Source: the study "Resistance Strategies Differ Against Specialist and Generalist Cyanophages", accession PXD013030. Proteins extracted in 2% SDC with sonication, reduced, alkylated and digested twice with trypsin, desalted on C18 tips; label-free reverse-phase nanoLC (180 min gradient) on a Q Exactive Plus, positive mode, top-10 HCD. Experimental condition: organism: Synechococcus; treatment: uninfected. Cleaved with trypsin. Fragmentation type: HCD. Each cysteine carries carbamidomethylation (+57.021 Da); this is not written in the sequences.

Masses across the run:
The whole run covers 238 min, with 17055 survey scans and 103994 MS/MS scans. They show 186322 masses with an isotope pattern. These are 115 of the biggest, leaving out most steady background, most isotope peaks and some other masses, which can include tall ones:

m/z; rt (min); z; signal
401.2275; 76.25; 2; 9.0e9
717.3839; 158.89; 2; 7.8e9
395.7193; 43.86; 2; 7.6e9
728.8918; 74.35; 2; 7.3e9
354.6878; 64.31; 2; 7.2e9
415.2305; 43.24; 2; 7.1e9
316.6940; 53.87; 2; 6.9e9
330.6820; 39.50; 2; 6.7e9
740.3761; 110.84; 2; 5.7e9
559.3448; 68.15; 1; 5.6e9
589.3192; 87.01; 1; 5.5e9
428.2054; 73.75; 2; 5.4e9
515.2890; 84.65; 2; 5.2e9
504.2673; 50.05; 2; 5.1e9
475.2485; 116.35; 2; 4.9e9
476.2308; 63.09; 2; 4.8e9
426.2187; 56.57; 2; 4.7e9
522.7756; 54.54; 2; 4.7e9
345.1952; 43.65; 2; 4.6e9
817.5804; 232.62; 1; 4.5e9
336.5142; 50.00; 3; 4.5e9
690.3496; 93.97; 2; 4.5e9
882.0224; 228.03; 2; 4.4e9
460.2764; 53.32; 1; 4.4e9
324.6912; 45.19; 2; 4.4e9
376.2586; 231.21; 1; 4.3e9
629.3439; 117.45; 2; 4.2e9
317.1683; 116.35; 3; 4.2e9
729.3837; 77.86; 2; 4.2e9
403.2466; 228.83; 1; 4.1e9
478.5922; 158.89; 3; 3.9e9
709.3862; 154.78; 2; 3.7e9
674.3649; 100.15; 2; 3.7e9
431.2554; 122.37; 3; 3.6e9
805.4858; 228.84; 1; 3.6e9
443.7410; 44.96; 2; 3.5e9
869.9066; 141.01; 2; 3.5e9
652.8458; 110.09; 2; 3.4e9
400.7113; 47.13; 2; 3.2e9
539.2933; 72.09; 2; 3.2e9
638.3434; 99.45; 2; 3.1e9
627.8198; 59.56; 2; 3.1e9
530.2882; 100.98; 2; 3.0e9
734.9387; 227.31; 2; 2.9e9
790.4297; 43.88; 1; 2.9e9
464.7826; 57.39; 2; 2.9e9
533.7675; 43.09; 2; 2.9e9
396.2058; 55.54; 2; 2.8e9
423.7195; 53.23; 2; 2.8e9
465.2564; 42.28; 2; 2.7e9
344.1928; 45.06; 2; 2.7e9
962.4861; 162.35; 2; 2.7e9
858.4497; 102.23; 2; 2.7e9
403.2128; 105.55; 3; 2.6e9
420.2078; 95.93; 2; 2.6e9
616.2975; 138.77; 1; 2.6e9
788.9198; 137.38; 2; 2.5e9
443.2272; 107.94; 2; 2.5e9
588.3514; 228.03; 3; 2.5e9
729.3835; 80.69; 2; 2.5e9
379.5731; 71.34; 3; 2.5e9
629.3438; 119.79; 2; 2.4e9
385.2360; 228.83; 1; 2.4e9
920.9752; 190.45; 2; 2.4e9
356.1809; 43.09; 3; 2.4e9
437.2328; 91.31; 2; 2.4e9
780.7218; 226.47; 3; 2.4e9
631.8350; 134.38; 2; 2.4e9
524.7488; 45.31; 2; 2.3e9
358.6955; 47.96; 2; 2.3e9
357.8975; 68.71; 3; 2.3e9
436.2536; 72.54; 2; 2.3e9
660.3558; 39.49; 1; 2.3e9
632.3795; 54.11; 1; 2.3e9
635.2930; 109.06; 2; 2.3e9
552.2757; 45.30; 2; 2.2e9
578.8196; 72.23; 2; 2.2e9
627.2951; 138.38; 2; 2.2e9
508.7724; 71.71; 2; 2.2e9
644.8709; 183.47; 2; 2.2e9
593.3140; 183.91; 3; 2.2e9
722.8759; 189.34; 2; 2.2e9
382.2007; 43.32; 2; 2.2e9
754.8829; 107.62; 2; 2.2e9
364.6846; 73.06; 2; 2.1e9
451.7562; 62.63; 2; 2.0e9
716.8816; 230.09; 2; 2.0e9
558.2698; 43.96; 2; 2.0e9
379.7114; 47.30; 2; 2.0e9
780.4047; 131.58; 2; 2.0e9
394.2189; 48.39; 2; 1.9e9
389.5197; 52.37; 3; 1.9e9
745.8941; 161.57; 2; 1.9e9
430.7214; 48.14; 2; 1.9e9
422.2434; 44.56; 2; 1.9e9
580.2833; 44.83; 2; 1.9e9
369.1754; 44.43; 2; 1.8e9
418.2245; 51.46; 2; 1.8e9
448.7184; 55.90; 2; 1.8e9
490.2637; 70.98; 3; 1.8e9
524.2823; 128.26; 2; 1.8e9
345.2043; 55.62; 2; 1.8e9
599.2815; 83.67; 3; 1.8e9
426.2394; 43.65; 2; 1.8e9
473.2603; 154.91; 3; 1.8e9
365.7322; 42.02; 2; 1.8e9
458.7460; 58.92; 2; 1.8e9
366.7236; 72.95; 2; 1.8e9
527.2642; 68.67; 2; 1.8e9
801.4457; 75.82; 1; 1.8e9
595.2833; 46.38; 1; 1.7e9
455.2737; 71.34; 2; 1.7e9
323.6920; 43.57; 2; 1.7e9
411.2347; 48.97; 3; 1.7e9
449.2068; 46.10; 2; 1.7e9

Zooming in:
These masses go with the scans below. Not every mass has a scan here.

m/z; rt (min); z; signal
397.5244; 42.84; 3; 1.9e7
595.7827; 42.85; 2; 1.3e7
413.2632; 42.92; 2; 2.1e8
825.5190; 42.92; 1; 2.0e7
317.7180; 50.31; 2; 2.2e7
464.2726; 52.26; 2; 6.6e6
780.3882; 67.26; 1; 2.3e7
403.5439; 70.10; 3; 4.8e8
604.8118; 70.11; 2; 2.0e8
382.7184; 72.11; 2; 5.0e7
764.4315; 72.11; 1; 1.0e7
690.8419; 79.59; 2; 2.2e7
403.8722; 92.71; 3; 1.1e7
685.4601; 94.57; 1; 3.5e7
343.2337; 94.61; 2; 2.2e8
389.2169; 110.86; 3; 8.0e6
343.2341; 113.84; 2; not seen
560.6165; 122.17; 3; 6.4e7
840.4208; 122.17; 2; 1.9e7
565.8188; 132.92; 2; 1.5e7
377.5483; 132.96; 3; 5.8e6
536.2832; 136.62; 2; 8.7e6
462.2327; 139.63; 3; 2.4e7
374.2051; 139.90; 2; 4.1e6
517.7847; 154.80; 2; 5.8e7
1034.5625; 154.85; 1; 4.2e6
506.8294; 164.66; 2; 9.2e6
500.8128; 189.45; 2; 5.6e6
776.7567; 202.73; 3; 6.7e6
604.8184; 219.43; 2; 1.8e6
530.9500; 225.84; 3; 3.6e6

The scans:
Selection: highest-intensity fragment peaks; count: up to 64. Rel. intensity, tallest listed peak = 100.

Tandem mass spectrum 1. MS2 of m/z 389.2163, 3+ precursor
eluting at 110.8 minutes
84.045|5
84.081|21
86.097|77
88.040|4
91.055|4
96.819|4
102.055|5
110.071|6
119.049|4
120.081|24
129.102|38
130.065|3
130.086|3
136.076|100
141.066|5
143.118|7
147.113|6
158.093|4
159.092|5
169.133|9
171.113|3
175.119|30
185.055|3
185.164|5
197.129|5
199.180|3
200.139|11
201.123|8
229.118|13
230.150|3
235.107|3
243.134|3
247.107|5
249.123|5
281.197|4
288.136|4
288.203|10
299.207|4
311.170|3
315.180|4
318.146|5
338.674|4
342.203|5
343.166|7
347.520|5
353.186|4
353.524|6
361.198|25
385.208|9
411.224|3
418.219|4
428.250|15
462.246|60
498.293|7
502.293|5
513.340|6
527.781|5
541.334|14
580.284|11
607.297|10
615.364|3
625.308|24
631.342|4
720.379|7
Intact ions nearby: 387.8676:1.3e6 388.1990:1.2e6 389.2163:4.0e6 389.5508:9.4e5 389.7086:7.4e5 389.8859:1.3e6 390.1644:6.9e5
Likeliest peptide: AKVEIYTWR
Confidence in the match: almost certain, 99%
What each peak is:
y1 175.119
y2 361.198
y3 462.246
y4 625.308
b2 200.139
b3 299.207
b4 428.250
b5 541.334
y1-NH3 158.093
y4-H2O 607.297
y5-H2O 720.379
b3-H2O 281.197
b4-NH3 411.224
a5 513.340
int. VE-CO 201.123
int. VE 229.118
int. EI 243.134
int. TW 288.136
int. VEI 342.203
immonium E-H2O 84.045
immonium K-NH3 84.081
immonium L/I 86.097
immonium E 102.055
immonium Y 136.076
immonium W 159.092

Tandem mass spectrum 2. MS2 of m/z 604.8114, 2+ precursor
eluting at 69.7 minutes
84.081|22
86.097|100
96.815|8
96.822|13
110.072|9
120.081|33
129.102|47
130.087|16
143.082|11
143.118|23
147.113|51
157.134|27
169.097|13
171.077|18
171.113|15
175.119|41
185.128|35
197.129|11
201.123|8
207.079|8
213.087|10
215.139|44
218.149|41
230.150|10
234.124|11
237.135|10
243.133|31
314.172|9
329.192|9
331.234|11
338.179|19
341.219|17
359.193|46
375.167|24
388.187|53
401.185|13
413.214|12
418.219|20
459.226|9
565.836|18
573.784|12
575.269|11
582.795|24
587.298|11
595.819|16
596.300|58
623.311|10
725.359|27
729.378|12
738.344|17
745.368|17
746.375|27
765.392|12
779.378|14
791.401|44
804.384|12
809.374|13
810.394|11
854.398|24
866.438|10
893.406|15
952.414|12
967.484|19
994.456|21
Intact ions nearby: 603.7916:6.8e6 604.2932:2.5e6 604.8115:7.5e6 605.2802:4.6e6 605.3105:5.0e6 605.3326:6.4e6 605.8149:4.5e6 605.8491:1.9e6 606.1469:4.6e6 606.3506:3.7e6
Likeliest peptide: NFRPYTPGTR
Confidence in the match: highly likely, 90%
What each peak is:
y1 175.119
y7 791.401
b3 418.219
b6 779.378
y4-NH3 413.214
a2 234.124
precursor-NH3 2+ 596.300
immonium F 120.081
Likely also present: LAEM[+15.9949]GITDPDK, 2+, precursor 603.29. Ions: y1 147.113, b2 185.128, b3 314.172, y3 359.193, y5 575.269, y7 745.368

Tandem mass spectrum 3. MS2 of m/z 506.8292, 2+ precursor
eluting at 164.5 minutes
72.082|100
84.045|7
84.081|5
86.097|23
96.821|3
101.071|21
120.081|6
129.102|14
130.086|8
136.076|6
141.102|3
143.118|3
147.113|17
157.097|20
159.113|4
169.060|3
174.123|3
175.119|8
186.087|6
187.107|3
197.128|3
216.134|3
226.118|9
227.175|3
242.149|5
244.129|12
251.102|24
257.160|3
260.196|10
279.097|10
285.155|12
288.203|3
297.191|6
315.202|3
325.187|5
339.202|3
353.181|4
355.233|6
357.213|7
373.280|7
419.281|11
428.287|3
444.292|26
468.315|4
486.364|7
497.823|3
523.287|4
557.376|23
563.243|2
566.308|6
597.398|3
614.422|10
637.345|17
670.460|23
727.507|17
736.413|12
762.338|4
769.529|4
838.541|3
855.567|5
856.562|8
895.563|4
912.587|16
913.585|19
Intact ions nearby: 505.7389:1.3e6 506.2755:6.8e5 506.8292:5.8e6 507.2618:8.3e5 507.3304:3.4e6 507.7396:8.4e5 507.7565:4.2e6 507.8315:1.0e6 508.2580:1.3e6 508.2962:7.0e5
Likeliest peptide: VGSVLLGVLR
Confidence in the match: almost certain, 99%
What each peak is:
y1 175.119
y2 288.203
y4 444.292
y5 557.376
y6 670.460
y7 769.529
y8 856.562
y9 913.585
b2 157.097
b3 244.129
b9 838.541
y9-H2O 895.563
b3-H2O 226.118
b4-H2O 325.187
a2 129.102
a3 216.134
precursor-H2O 2+ 497.823
int. SV-CO 159.113
int. SV 187.107
int. LL 227.175
int. GSVL 357.213
immonium V 72.082
immonium L/I 86.097

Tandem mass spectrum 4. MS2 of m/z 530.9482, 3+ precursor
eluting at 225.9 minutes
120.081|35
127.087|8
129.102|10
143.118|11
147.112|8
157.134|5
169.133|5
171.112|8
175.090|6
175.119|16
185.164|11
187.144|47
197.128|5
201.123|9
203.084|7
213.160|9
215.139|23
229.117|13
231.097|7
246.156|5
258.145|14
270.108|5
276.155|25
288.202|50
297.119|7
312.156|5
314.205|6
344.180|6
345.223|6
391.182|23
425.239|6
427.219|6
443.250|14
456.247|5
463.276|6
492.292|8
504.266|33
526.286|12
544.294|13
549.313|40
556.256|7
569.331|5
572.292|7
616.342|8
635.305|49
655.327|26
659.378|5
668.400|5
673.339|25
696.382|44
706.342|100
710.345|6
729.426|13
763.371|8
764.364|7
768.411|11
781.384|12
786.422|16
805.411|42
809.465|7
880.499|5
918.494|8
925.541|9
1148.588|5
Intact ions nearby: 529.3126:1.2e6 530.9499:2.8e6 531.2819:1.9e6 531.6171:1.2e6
Likeliest peptide: TLVETEIVAMLDEK
Confidence in the match: almost certain, 99%
What each peak is:
y1 147.112
y2 276.155
y3 391.182
y4 504.266
y5 635.305
y6 706.342
y7 805.411
y8 918.494
y10 1148.588
b2 215.139
b3 314.205
b4 443.250
b5 544.294
b6 673.339
b7 786.422
y1-H2O 129.102
y2-H2O 258.145
b2-H2O 197.128
b4-H2O 425.239
b5-H2O 526.286
b6-H2O 655.327
b7-H2O 768.411
a2 187.144
int. VA-CO 143.118
int. VA 171.112
int. AM-CO 175.090
int. LV-CO 185.164
int. VE-CO 201.123
int. AM 203.084
int. LV 213.160
int. VE 229.117
int. ET 231.097
int. TEI 344.180

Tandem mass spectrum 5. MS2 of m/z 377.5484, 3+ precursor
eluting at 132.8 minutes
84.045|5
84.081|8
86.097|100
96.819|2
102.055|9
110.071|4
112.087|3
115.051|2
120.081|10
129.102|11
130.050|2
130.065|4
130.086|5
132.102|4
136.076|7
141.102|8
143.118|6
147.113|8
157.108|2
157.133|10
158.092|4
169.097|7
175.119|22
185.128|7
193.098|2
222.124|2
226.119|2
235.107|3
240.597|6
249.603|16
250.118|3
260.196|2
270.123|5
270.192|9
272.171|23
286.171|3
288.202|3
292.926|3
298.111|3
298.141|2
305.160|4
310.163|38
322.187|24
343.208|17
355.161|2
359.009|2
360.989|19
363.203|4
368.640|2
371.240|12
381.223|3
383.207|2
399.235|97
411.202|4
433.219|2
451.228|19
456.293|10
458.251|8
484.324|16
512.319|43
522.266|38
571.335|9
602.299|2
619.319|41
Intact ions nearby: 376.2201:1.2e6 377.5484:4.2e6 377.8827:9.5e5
Likeliest peptide: RLEIPAEFR
Confidence in the match: almost certain, 99%
What each peak is:
y1 175.119
y2 322.187
y3 451.228
y3 2+ 226.119
y4 522.266
y5 619.319
y5 2+ 310.163
b2 270.192
b3 399.235
b4 512.319
y1-H2O 157.108
y1-NH3 158.092
y2-NH3 305.160
y3-H2O 433.219
y5-NH3 602.299
b3-H2O 381.223
a3 371.240
a4 484.324
int. PA-CO 141.102
int. PA 169.097
int. PAE 298.141
immonium E-H2O 84.045
immonium L/I 86.097
immonium E 102.055
immonium R-NH3 112.087
immonium F 120.081

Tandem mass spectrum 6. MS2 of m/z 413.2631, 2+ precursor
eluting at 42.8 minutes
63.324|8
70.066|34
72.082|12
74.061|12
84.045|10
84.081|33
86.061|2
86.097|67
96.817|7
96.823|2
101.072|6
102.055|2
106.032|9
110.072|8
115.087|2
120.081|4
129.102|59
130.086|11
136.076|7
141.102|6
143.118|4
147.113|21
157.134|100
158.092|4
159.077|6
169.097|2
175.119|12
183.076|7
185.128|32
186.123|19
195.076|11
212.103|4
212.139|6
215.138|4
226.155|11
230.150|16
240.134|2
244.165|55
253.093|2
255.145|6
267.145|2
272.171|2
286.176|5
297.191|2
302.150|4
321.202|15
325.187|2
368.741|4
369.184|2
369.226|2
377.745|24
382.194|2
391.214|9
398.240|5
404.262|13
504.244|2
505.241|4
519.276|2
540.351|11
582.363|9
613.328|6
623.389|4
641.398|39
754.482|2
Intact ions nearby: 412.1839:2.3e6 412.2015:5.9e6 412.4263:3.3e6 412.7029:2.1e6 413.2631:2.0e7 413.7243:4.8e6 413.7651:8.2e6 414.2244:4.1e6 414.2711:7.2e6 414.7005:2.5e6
Likeliest peptide: ALTKPAPK
Confidence in the match: highly likely, 95%
What each peak is:
y1 147.113
y2 244.165
y5 540.351
y6 641.398
y6 2+ 321.202
y7 754.482
y7 2+ 377.745
b2 185.128
b3 286.176
b6 582.363
y1-H2O 129.102
y1-NH3 130.086
y2-H2O 226.155
y3-H2O 297.191
y6-H2O 623.389
y7-H2O 2+ 368.741
a2 157.134
precursor-H2O 2+ 404.262
int. PA-CO 141.102
int. PA 169.097
int. TK-H2O 212.139
int. LT 215.138
int. TK 230.150
int. TKPA 398.240
immonium P 70.066
immonium T 74.061
immonium K-NH3 84.081
immonium L/I 86.097

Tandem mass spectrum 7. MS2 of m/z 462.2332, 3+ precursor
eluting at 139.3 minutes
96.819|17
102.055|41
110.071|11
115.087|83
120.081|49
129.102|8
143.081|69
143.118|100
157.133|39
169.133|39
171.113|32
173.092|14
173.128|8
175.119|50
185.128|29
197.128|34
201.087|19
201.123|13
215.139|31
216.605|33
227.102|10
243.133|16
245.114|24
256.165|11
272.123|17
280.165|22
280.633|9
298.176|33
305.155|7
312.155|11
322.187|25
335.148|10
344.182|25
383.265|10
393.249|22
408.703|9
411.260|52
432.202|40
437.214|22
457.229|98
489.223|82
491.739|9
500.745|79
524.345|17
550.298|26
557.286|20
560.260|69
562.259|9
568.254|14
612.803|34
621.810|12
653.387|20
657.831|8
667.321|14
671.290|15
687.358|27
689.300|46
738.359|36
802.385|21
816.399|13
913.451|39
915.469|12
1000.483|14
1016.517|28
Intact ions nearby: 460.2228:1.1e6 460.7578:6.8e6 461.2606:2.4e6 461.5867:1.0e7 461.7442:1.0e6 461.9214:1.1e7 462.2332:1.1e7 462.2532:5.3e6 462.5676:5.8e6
Likeliest peptide: AAELSPEHLFDR
Confidence in the match: almost certain, 99%
What each peak is:
y1 175.119
y3 437.214
y4 550.298
y5 687.358
y5 2+ 344.182
y6 816.399
y6 2+ 408.703
y7 913.451
y7 2+ 457.229
y8 1000.483
y8 2+ 500.745
y9 2+ 557.286
y10 2+ 621.810
b2 143.081
b3 272.123
y8-H2O 2+ 491.739
y10-H2O 2+ 612.803
a2 115.087
int. LSP-H2O 280.165
int. LSP 298.176
immonium E 102.055
immonium H 110.071
immonium F 120.081
Likely also present: AVPVTLIEAGPCR, 3+, precursor 461.59. Ions: b2 171.113, y2 335.148, y3 432.202, y4 489.223, y5 560.260, y6 689.300, y7 802.385, y8 915.469, y9 1016.517

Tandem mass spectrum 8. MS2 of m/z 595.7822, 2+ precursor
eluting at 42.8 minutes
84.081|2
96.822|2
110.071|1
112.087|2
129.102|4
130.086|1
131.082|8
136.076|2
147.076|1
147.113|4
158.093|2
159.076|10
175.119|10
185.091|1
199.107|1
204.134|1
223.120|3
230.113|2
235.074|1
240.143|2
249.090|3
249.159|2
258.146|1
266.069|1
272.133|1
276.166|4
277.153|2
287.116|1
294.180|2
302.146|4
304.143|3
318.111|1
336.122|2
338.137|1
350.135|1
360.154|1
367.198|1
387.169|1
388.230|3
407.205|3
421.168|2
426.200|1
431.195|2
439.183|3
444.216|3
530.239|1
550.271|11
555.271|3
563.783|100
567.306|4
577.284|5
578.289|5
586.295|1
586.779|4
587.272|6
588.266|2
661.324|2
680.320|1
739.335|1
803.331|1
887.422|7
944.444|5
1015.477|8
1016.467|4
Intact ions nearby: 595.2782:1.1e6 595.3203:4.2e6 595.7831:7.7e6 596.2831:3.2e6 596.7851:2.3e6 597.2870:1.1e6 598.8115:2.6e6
Likeliest peptide: M[+15.9949]RPEGSEVNR
Confidence in the match: almost certain, 99%
What each peak is:
y1 175.119
y3 388.230
y6 661.324
y8 887.422
y8 2+ 444.216
b2 304.143
b4 530.239
b7 803.331
y1-NH3 158.093
y2-NH3 272.133
y5-H2O 586.295
y7-NH3 2+ 387.169
b2-CH4SO 240.143
b2-NH3 287.116
b7-CH4SO 739.335
precursor-CH4SO 2+ 563.783
precursor-H2O 2+ 586.779
immonium R-NH3 112.087

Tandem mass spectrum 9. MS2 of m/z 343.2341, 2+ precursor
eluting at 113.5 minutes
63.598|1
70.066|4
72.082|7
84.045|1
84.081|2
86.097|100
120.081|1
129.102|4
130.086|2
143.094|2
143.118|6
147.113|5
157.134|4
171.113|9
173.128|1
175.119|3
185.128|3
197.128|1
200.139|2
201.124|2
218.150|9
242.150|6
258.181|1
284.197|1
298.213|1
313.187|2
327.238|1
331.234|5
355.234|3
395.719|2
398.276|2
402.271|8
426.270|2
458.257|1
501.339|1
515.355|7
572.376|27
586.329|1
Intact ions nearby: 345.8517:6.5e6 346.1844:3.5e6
Likeliest peptide: LGLALAK
Confidence in the match: almost certain, 99%
What each peak is:
y1 147.113
y2 218.150
y3 331.234
y4 402.271
y5 515.355
y5 2+ 258.181
y6 572.376
b2 171.113
b3 284.197
b4 355.234
y1-H2O 129.102
y1-NH3 130.086
y2-H2O 200.139
y2-NH3 201.124
a2 143.118
a4 327.238
int. LA-CO 157.134
int. LA 185.128
int. GLA 242.150
int. LAL 298.213
immonium K-NH3 84.081
immonium L/I 86.097

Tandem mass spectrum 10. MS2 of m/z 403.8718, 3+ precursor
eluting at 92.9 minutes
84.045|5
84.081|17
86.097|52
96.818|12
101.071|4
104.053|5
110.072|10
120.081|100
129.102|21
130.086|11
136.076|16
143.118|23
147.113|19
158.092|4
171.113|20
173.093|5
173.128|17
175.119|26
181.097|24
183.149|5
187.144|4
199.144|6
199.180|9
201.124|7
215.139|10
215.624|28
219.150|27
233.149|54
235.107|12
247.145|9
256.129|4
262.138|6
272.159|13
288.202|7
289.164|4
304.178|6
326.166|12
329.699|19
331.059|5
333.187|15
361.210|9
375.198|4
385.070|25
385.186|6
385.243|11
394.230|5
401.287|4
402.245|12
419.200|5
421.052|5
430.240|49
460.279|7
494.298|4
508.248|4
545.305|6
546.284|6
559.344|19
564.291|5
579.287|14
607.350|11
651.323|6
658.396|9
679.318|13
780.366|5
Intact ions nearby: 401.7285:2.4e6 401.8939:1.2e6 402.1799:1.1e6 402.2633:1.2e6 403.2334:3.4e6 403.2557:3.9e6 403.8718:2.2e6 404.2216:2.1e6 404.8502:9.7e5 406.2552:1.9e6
Compared with scan 2, this peptide measures about 0.99 Da heavier. The peaks in common include that scan's y1. Moved by the same mass: that scan's b3 to 419.200, b6 to 780.366.
Likeliest peptide: N[+0.9840]FRPYTPGTR
Confidence in the match: almost certain, 98%
What each peak is:
y1 175.119
y3 333.187
y4 430.240
y4 2+ 215.624
b3 419.200
b5 679.318
b6 780.366
y1-NH3 158.092
a2 235.107
a5 651.323
int. TPG 256.129
int. FRPY 564.291
immonium F 120.081
immonium Y 136.076

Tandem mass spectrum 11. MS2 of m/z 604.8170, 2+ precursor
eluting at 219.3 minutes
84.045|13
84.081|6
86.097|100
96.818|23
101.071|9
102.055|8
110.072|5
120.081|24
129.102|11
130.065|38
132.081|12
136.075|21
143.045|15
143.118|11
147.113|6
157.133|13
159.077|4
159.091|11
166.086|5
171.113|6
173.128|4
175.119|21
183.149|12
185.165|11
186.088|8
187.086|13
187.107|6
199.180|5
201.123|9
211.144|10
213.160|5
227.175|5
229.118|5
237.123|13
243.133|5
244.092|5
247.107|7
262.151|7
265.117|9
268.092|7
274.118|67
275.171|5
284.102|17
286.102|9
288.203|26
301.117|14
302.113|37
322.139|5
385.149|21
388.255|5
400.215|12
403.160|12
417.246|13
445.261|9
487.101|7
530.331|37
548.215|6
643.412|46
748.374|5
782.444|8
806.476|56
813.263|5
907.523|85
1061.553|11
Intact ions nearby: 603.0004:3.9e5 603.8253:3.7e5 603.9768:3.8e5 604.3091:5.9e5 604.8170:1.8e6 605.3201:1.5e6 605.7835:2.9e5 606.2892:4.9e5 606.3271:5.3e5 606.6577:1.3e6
Likeliest peptide: DWTYILELR
Confidence in the match: almost certain, 99%
What each peak is:
y1 175.119
y2 288.203
y3 417.246
y4 530.331
y5 643.412
y6 806.476
y7 907.523
b2 302.113
b3 403.160
y3-NH3 400.215
y7-H2O 2+ 445.261
b2-H2O 284.102
b3-H2O 385.149
b4-H2O 548.215
a2 274.118
int. IL-CO 199.180
int. IL 227.175
int. TY-CO 237.123
int. LE 243.133
int. TY-H2O 247.107
int. TY 265.117
immonium E-H2O 84.045
immonium L/I 86.097
immonium E 102.055
immonium Y 136.075
immonium W 159.091

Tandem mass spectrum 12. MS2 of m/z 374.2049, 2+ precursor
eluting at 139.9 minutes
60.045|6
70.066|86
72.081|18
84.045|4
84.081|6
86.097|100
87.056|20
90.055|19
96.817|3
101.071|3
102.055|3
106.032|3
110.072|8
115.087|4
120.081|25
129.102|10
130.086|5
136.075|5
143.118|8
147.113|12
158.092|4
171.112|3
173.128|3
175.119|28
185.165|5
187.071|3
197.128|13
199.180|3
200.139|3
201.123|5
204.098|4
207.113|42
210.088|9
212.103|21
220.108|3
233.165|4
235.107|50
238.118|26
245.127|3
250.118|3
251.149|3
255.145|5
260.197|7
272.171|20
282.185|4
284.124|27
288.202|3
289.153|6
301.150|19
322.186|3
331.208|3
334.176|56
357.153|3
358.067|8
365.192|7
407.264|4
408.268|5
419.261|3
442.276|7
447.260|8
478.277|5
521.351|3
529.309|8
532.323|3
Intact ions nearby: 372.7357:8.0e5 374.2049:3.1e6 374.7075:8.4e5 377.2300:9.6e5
Likeliest peptide: SFVLPNA
Confidence in the match: highly likely, 90%
What each peak is:
y1 90.055
y2 204.098
y3 301.150
b2 235.107
b3 334.176
b4 447.260
y2-NH3 187.071
y3-NH3 284.124
a1 60.045
a2 207.113
int. PN 212.103
immonium P 70.066
immonium V 72.081
immonium L/I 86.097
immonium N 87.056
immonium F 120.081

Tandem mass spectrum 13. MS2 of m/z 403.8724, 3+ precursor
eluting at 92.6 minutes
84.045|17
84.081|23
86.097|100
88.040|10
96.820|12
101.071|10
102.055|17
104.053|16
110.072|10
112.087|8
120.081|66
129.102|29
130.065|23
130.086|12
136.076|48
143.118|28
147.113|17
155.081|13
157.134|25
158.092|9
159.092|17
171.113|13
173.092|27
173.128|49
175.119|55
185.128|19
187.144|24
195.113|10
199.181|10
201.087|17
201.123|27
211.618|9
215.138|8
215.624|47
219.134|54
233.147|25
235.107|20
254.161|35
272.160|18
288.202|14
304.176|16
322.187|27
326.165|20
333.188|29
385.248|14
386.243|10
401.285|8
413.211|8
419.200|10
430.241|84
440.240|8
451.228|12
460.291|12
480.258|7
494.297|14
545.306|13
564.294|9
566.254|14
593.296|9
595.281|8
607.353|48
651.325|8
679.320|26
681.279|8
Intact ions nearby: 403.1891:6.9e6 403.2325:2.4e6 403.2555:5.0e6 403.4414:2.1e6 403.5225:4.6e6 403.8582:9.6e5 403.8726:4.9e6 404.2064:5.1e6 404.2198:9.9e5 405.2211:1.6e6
Same precursor as scan 10 and at about the same time. The peaks in common include that scan's b3, b5, y1, y3, y4 and y4 2+.
Likeliest peptide: N[+0.9840]FRPYTPGTR
Confidence in the match: almost certain, 98%
What each peak is:
y1 175.119
y3 333.188
y4 430.241
y4 2+ 215.624
b3 419.200
b5 679.320
y1-NH3 158.092
y4-NH3 413.211
a1 88.040
a2 235.107
a5 651.325
int. FRPY 564.294
immonium R-NH3 112.087
immonium F 120.081
immonium Y 136.076

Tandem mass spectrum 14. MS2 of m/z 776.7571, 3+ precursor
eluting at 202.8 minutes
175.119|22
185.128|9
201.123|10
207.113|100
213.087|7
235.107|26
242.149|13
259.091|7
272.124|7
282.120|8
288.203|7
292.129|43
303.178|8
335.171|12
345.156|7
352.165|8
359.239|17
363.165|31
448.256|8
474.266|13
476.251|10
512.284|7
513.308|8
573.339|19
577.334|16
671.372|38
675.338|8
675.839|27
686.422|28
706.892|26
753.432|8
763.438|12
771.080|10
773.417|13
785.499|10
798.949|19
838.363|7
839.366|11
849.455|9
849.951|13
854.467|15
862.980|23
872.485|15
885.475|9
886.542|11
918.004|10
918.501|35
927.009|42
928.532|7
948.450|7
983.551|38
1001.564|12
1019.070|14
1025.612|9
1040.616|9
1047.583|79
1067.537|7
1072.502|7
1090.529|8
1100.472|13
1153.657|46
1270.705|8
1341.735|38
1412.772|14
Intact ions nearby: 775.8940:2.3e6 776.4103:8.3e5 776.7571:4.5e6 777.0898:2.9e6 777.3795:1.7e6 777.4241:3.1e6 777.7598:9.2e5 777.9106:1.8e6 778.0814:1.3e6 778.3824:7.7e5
Likeliest peptide: SFGAIQQALAPDKDTVLVDALR
Confidence in the match: almost certain, 99%
What each peak is:
y1 175.119
y2 288.203
y3 359.239
y4 474.266
y5 573.339
y6 686.422
y8 886.542
y9 1001.564
y12 1341.735
y12 2+ 671.372
y13 1412.772
y13 2+ 706.892
y14 2+ 763.438
y15 2+ 798.949
y16 2+ 862.980
y17 2+ 927.009
y18 2+ 983.551
y19 2+ 1019.070
y20 2+ 1047.583
b2 235.107
b3 292.129
b4 363.165
b5 476.251
y16-NH3 2+ 854.467
y17-H2O 2+ 918.004
y17-NH3 2+ 918.501
b4-H2O 345.156
a2 207.113
a4 335.171
a5 448.256
precursor-NH3 3+ 771.080
int. AI 185.128
int. TV 201.123
int. PD 213.087
int. IQ 242.149
Likely also present: AAEEPALVELLDQR, 2+, precursor 777.41. Ions: b3 272.124, y2 303.178, y6 773.417, y7 872.485, y10 1153.657

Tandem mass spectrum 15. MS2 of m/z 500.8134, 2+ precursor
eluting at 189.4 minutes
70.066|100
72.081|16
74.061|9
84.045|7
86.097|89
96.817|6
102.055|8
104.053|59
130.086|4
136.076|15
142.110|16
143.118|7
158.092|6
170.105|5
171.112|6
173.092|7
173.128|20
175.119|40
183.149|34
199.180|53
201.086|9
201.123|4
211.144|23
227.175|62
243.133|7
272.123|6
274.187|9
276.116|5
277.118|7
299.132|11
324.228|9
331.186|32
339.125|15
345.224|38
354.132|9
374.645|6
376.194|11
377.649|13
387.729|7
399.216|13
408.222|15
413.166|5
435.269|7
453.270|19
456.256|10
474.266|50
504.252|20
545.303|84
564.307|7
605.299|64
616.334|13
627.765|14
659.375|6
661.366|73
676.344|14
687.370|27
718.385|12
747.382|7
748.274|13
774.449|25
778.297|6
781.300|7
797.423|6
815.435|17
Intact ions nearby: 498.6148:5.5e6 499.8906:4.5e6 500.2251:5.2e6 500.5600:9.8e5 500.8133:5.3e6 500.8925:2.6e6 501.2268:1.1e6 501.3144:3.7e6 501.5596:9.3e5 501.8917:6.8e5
Likeliest peptide: LLLPEFIR
Confidence in the match: almost certain, 99%
What each peak is:
y1 175.119
y3 435.269
y4 564.307
y5 661.366
y5 2+ 331.186
y6 774.449
y6 2+ 387.729
b2 227.175
y1-NH3 158.092
a2 199.180
int. LLP 324.228
int. LLPE 453.270
immonium P 70.066
immonium E-H2O 84.045
immonium L/I 86.097
immonium E 102.055

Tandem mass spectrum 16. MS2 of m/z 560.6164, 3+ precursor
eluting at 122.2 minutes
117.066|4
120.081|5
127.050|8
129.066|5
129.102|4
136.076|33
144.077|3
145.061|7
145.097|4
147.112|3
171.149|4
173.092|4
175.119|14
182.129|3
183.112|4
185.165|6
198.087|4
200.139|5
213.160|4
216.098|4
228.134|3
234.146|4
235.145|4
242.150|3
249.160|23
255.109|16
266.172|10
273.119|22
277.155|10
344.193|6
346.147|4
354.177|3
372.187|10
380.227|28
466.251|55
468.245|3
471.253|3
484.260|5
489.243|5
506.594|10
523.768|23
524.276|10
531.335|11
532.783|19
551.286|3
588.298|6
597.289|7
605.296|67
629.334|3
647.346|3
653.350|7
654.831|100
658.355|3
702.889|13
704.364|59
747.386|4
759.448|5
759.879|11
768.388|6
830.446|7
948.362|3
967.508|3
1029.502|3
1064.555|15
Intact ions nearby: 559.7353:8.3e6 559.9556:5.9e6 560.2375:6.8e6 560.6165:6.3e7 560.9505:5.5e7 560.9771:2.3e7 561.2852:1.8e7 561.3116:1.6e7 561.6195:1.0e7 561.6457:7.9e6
Likeliest peptide: GSQVVYDGDLDSLRR
Confidence in the match: almost certain, 99%
What each peak is:
y1 175.119
y4 531.335
y4 2+ 266.172
y6 759.448
y6 2+ 380.227
y8 2+ 466.251
y9 2+ 523.768
y10 2+ 605.296
y11 2+ 654.831
y12 2+ 704.364
y13 2+ 768.388
b2 145.061
b3 273.119
b4 372.187
b5 471.253
y5-NH3 629.334
y9-NH3 1029.502
y13-NH3 2+ 759.879
b2-H2O 127.050
b3-H2O 255.109
b4-H2O 354.177
a2 117.066
a4 344.193
int. SQ-H2O 198.087
int. QV-CO 200.139
int. SQ 216.098
int. QV 228.134
immonium Y 136.076

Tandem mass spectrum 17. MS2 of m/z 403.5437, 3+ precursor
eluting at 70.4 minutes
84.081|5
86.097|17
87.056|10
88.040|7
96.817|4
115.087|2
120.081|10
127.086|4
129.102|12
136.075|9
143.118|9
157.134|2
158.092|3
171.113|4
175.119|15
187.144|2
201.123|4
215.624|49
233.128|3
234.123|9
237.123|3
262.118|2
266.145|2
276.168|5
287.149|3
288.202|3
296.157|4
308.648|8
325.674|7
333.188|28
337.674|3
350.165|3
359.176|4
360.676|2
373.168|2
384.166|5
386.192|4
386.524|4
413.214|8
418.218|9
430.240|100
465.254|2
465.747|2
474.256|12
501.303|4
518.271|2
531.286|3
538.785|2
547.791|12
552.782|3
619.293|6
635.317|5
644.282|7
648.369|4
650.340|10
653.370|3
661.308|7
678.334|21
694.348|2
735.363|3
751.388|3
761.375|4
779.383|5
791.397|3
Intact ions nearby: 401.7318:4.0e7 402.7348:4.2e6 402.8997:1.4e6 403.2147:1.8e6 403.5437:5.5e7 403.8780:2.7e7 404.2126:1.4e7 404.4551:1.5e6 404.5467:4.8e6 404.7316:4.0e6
Same neutral mass as scan 2, at another charge. The peaks in common include scan 2's b3, b6, y1 and y7.
Likeliest peptide: NFRPYTPGTR
Confidence in the match: almost certain, 99%
What each peak is:
y1 175.119
y2 276.168
y3 333.188
y4 430.240
y4 2+ 215.624
y5 531.286
y5 2+ 266.145
y6 694.348
y7 791.397
y8 2+ 474.256
y9 2+ 547.791
b2 262.118
b3 418.218
b5 678.334
b6 779.383
y1-NH3 158.092
y4-NH3 413.214
y8-H2O 2+ 465.254
y8-NH3 2+ 465.747
y9-H2O 2+ 538.785
b5-NH3 661.308
b6-H2O 761.375
a1 87.056
a2 234.123
a5 650.340
a6 751.388
int. RPYT 518.271
immonium F 120.081
immonium Y 136.075

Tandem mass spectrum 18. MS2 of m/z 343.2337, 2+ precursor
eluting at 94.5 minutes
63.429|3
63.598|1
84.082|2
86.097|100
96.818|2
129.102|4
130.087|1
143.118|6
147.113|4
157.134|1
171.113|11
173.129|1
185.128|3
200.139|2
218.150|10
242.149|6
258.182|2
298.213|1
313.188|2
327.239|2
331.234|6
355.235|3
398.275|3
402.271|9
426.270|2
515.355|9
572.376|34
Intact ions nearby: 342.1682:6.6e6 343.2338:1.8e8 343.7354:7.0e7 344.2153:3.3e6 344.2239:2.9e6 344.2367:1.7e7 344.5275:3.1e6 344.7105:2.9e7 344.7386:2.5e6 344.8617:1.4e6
Same precursor as scan 9, but 19 min earlier. Shared peaks include that scan's b4, y1, y2, y3, y4, y5, y5 2+ and y6.
Likeliest peptide: LGLALAK
Confidence in the match: almost certain, 99%
What each peak is:
y1 147.113
y2 218.150
y3 331.234
y4 402.271
y5 515.355
y5 2+ 258.182
y6 572.376
b2 171.113
b4 355.235
y1-H2O 129.102
y1-NH3 130.087
y2-H2O 200.139
a2 143.118
a4 327.239
int. LA-CO 157.134
int. LA 185.128
int. GLA 242.149
int. LAL 298.213
immonium K-NH3 84.082
immonium L/I 86.097

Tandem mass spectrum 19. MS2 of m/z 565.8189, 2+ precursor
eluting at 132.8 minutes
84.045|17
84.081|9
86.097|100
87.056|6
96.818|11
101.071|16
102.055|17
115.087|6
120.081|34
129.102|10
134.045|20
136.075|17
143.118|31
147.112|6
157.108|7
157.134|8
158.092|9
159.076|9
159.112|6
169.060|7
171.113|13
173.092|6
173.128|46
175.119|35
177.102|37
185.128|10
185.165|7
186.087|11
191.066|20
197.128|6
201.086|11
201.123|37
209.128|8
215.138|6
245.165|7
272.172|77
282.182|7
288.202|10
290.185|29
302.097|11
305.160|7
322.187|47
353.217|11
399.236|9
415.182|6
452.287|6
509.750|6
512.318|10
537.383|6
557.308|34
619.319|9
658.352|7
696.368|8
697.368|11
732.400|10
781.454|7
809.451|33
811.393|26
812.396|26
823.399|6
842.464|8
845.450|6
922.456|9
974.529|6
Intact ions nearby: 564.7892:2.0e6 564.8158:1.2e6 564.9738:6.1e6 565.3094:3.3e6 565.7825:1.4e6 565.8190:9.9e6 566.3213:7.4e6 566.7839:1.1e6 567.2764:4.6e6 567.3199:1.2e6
The same neutral mass as scan 5, at another charge and at about the same time. The peaks in common include that scan's b3, b4, y1, y2 and y5.
Likeliest peptide: RLEIPAEFR
Confidence in the match: almost certain, 99%
What each peak is:
y1 175.119
y2 322.187
y5 619.319
y6 732.400
y8 974.529
b3 399.236
b4 512.318
b7 809.451
y1-H2O 157.108
y1-NH3 158.092
y2-NH3 305.160
a7 781.454
precursor-NH3 2+ 557.308
int. IPA 282.182
immonium E-H2O 84.045
immonium L/I 86.097
immonium E 102.055
immonium F 120.081

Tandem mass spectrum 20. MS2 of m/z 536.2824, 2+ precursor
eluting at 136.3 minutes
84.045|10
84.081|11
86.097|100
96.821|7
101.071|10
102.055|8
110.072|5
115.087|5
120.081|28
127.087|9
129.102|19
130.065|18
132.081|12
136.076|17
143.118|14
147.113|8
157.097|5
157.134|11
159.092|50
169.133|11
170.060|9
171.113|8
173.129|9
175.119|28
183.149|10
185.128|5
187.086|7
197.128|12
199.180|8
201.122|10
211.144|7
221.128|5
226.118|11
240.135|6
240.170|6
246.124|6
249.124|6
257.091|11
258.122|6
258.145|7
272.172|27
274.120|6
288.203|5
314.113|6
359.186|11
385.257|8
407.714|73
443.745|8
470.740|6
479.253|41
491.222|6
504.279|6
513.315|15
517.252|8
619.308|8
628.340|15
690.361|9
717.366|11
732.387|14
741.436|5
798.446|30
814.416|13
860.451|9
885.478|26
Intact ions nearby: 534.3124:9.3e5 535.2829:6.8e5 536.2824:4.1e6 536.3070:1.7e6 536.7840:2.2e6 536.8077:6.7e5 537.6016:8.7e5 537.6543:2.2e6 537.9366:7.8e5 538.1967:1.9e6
Likeliest peptide: WSGLDQLPR
Confidence in the match: almost certain, 99%
What each peak is:
y1 175.119
y2 272.172
y3 385.257
y4 513.315
y5 628.340
y7 798.446
y8 885.478
b2 274.120
a2 246.124
int. SGL-H2O 240.135
int. SGL 258.145
immonium Q-NH3 84.045
immonium L/I 86.097
immonium Q 101.071
immonium W 159.092

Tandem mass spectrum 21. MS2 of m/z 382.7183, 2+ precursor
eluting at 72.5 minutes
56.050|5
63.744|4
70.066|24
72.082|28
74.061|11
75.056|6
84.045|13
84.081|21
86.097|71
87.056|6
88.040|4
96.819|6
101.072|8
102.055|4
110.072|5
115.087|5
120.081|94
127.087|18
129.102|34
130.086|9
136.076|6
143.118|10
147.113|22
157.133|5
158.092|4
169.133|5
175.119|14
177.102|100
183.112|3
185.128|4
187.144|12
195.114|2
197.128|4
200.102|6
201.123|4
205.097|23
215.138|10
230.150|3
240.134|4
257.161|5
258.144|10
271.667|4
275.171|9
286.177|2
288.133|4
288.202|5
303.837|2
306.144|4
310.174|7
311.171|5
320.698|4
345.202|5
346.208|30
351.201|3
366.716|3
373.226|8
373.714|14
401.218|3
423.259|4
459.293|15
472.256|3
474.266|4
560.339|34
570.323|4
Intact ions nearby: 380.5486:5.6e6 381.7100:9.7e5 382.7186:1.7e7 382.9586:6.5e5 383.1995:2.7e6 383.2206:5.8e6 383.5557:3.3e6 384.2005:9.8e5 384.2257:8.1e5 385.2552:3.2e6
Likeliest peptide: GFTLAQK
Confidence in the match: almost certain, 99%
What each peak is:
y1 147.113
y2 275.171
y3 346.208
y4 459.293
y4 2+ 230.150
y5 560.339
b2 205.097
b3 306.144
y1-H2O 129.102
y1-NH3 130.086
y2-H2O 257.161
y2-NH3 258.144
y5-H2O 2+ 271.667
y6-H2O 2+ 345.202
b3-H2O 288.133
b4-H2O 401.218
b5-H2O 472.256
a2 177.102
precursor-H2O 2+ 373.714
int. LA-CO 157.133
int. LA 185.128
int. TL-CO 187.144
int. TL-H2O 197.128
int. AQ 200.102
int. TL 215.138
int. TLA 286.177
immonium T 74.061
immonium Q-NH3 84.045
immonium K-NH3 84.081
immonium L/I 86.097
immonium Q 101.072
immonium F 120.081

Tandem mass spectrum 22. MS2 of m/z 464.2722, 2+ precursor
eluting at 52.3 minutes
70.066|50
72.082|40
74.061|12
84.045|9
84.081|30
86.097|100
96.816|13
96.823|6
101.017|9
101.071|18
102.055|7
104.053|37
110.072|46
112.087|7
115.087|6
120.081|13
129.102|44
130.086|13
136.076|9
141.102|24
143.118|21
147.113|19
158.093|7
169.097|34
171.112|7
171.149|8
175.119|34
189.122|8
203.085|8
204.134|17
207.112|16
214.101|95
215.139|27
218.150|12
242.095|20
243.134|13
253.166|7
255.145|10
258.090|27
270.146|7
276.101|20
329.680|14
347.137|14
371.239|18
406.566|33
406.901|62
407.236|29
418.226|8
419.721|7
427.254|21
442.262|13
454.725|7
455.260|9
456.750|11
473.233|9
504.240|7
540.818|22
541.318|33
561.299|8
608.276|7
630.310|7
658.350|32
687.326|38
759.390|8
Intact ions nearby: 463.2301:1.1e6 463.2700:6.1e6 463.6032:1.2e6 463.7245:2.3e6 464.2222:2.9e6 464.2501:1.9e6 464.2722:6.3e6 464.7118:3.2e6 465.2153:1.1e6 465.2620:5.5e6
Likeliest peptide: LRDLGTPR
Confidence in the match: more likely than not, 80%
Not ruled out: another sequence or form, less likely, 20%
What each peak is:
y1 175.119
y6 658.350
y6 2+ 329.680
y1-NH3 158.093
y2-NH3 255.145
y4-NH3 2+ 207.112
b2-NH3 253.166
precursor-H2O 2+ 455.260
immonium P 70.066
immonium T 74.061
immonium L/I 86.097
immonium R-NH3 112.087

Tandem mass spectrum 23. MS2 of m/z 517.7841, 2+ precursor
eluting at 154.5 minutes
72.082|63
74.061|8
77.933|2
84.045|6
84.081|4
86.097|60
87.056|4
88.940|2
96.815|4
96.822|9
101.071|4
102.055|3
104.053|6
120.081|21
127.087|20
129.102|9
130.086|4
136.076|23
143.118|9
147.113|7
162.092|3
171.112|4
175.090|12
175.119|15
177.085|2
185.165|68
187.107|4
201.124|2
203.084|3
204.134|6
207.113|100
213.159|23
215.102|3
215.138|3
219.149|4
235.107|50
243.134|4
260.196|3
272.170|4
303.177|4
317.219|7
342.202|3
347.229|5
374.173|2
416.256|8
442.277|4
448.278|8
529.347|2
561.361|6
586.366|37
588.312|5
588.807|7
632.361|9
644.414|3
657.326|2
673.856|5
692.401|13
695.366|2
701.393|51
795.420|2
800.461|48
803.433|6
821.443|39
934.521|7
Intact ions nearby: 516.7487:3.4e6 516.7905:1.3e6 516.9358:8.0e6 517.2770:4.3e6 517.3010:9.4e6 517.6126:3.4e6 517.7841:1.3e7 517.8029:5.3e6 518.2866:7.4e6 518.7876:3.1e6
Likeliest peptide: SFVDGLLQR
Confidence in the match: almost certain, 99%
What each peak is:
y1 175.119
y2 303.177
y4 529.347
y5 586.366
y6 701.393
y7 800.461
b2 235.107
a2 207.113
int. GL-CO 143.118
int. GL 171.112
int. VD-CO 187.107
int. VD 215.102
immonium V 72.082
immonium Q-NH3 84.045
immonium L/I 86.097
immonium Q 101.071
immonium F 120.081

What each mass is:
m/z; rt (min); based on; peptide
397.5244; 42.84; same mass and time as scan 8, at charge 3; M[+15.9949]RPEGSEVNR
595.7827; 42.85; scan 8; M[+15.9949]RPEGSEVNR
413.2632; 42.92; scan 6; ALTKPAPK
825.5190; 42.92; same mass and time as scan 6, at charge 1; ALTKPAPK
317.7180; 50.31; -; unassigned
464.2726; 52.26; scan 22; LRDLGTPR (uncertain)
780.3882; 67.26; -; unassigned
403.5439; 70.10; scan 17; NFRPYTPGTR
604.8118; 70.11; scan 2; NFRPYTPGTR
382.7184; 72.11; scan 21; GFTLAQK
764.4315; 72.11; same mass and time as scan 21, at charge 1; GFTLAQK
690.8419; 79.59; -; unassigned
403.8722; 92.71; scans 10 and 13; N[+0.9840]FRPYTPGTR
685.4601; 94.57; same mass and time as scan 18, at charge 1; LGLALAK
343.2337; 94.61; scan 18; LGLALAK
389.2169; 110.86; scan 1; AKVEIYTWR
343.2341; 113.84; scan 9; LGLALAK
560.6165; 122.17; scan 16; GSQVVYDGDLDSLRR
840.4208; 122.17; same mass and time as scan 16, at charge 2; GSQVVYDGDLDSLRR
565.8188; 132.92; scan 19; RLEIPAEFR
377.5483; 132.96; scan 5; RLEIPAEFR
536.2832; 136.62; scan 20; WSGLDQLPR
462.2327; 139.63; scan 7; AAELSPEHLFDR
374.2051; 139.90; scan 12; SFVLPNA
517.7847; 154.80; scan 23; SFVDGLLQR
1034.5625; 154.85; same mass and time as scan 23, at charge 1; SFVDGLLQR
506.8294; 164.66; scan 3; VGSVLLGVLR
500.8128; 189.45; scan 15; LLLPEFIR
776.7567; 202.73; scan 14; SFGAIQQALAPDKDTVLVDALR
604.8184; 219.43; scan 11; DWTYILELR
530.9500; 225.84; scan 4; TLVETEIVAMLDEK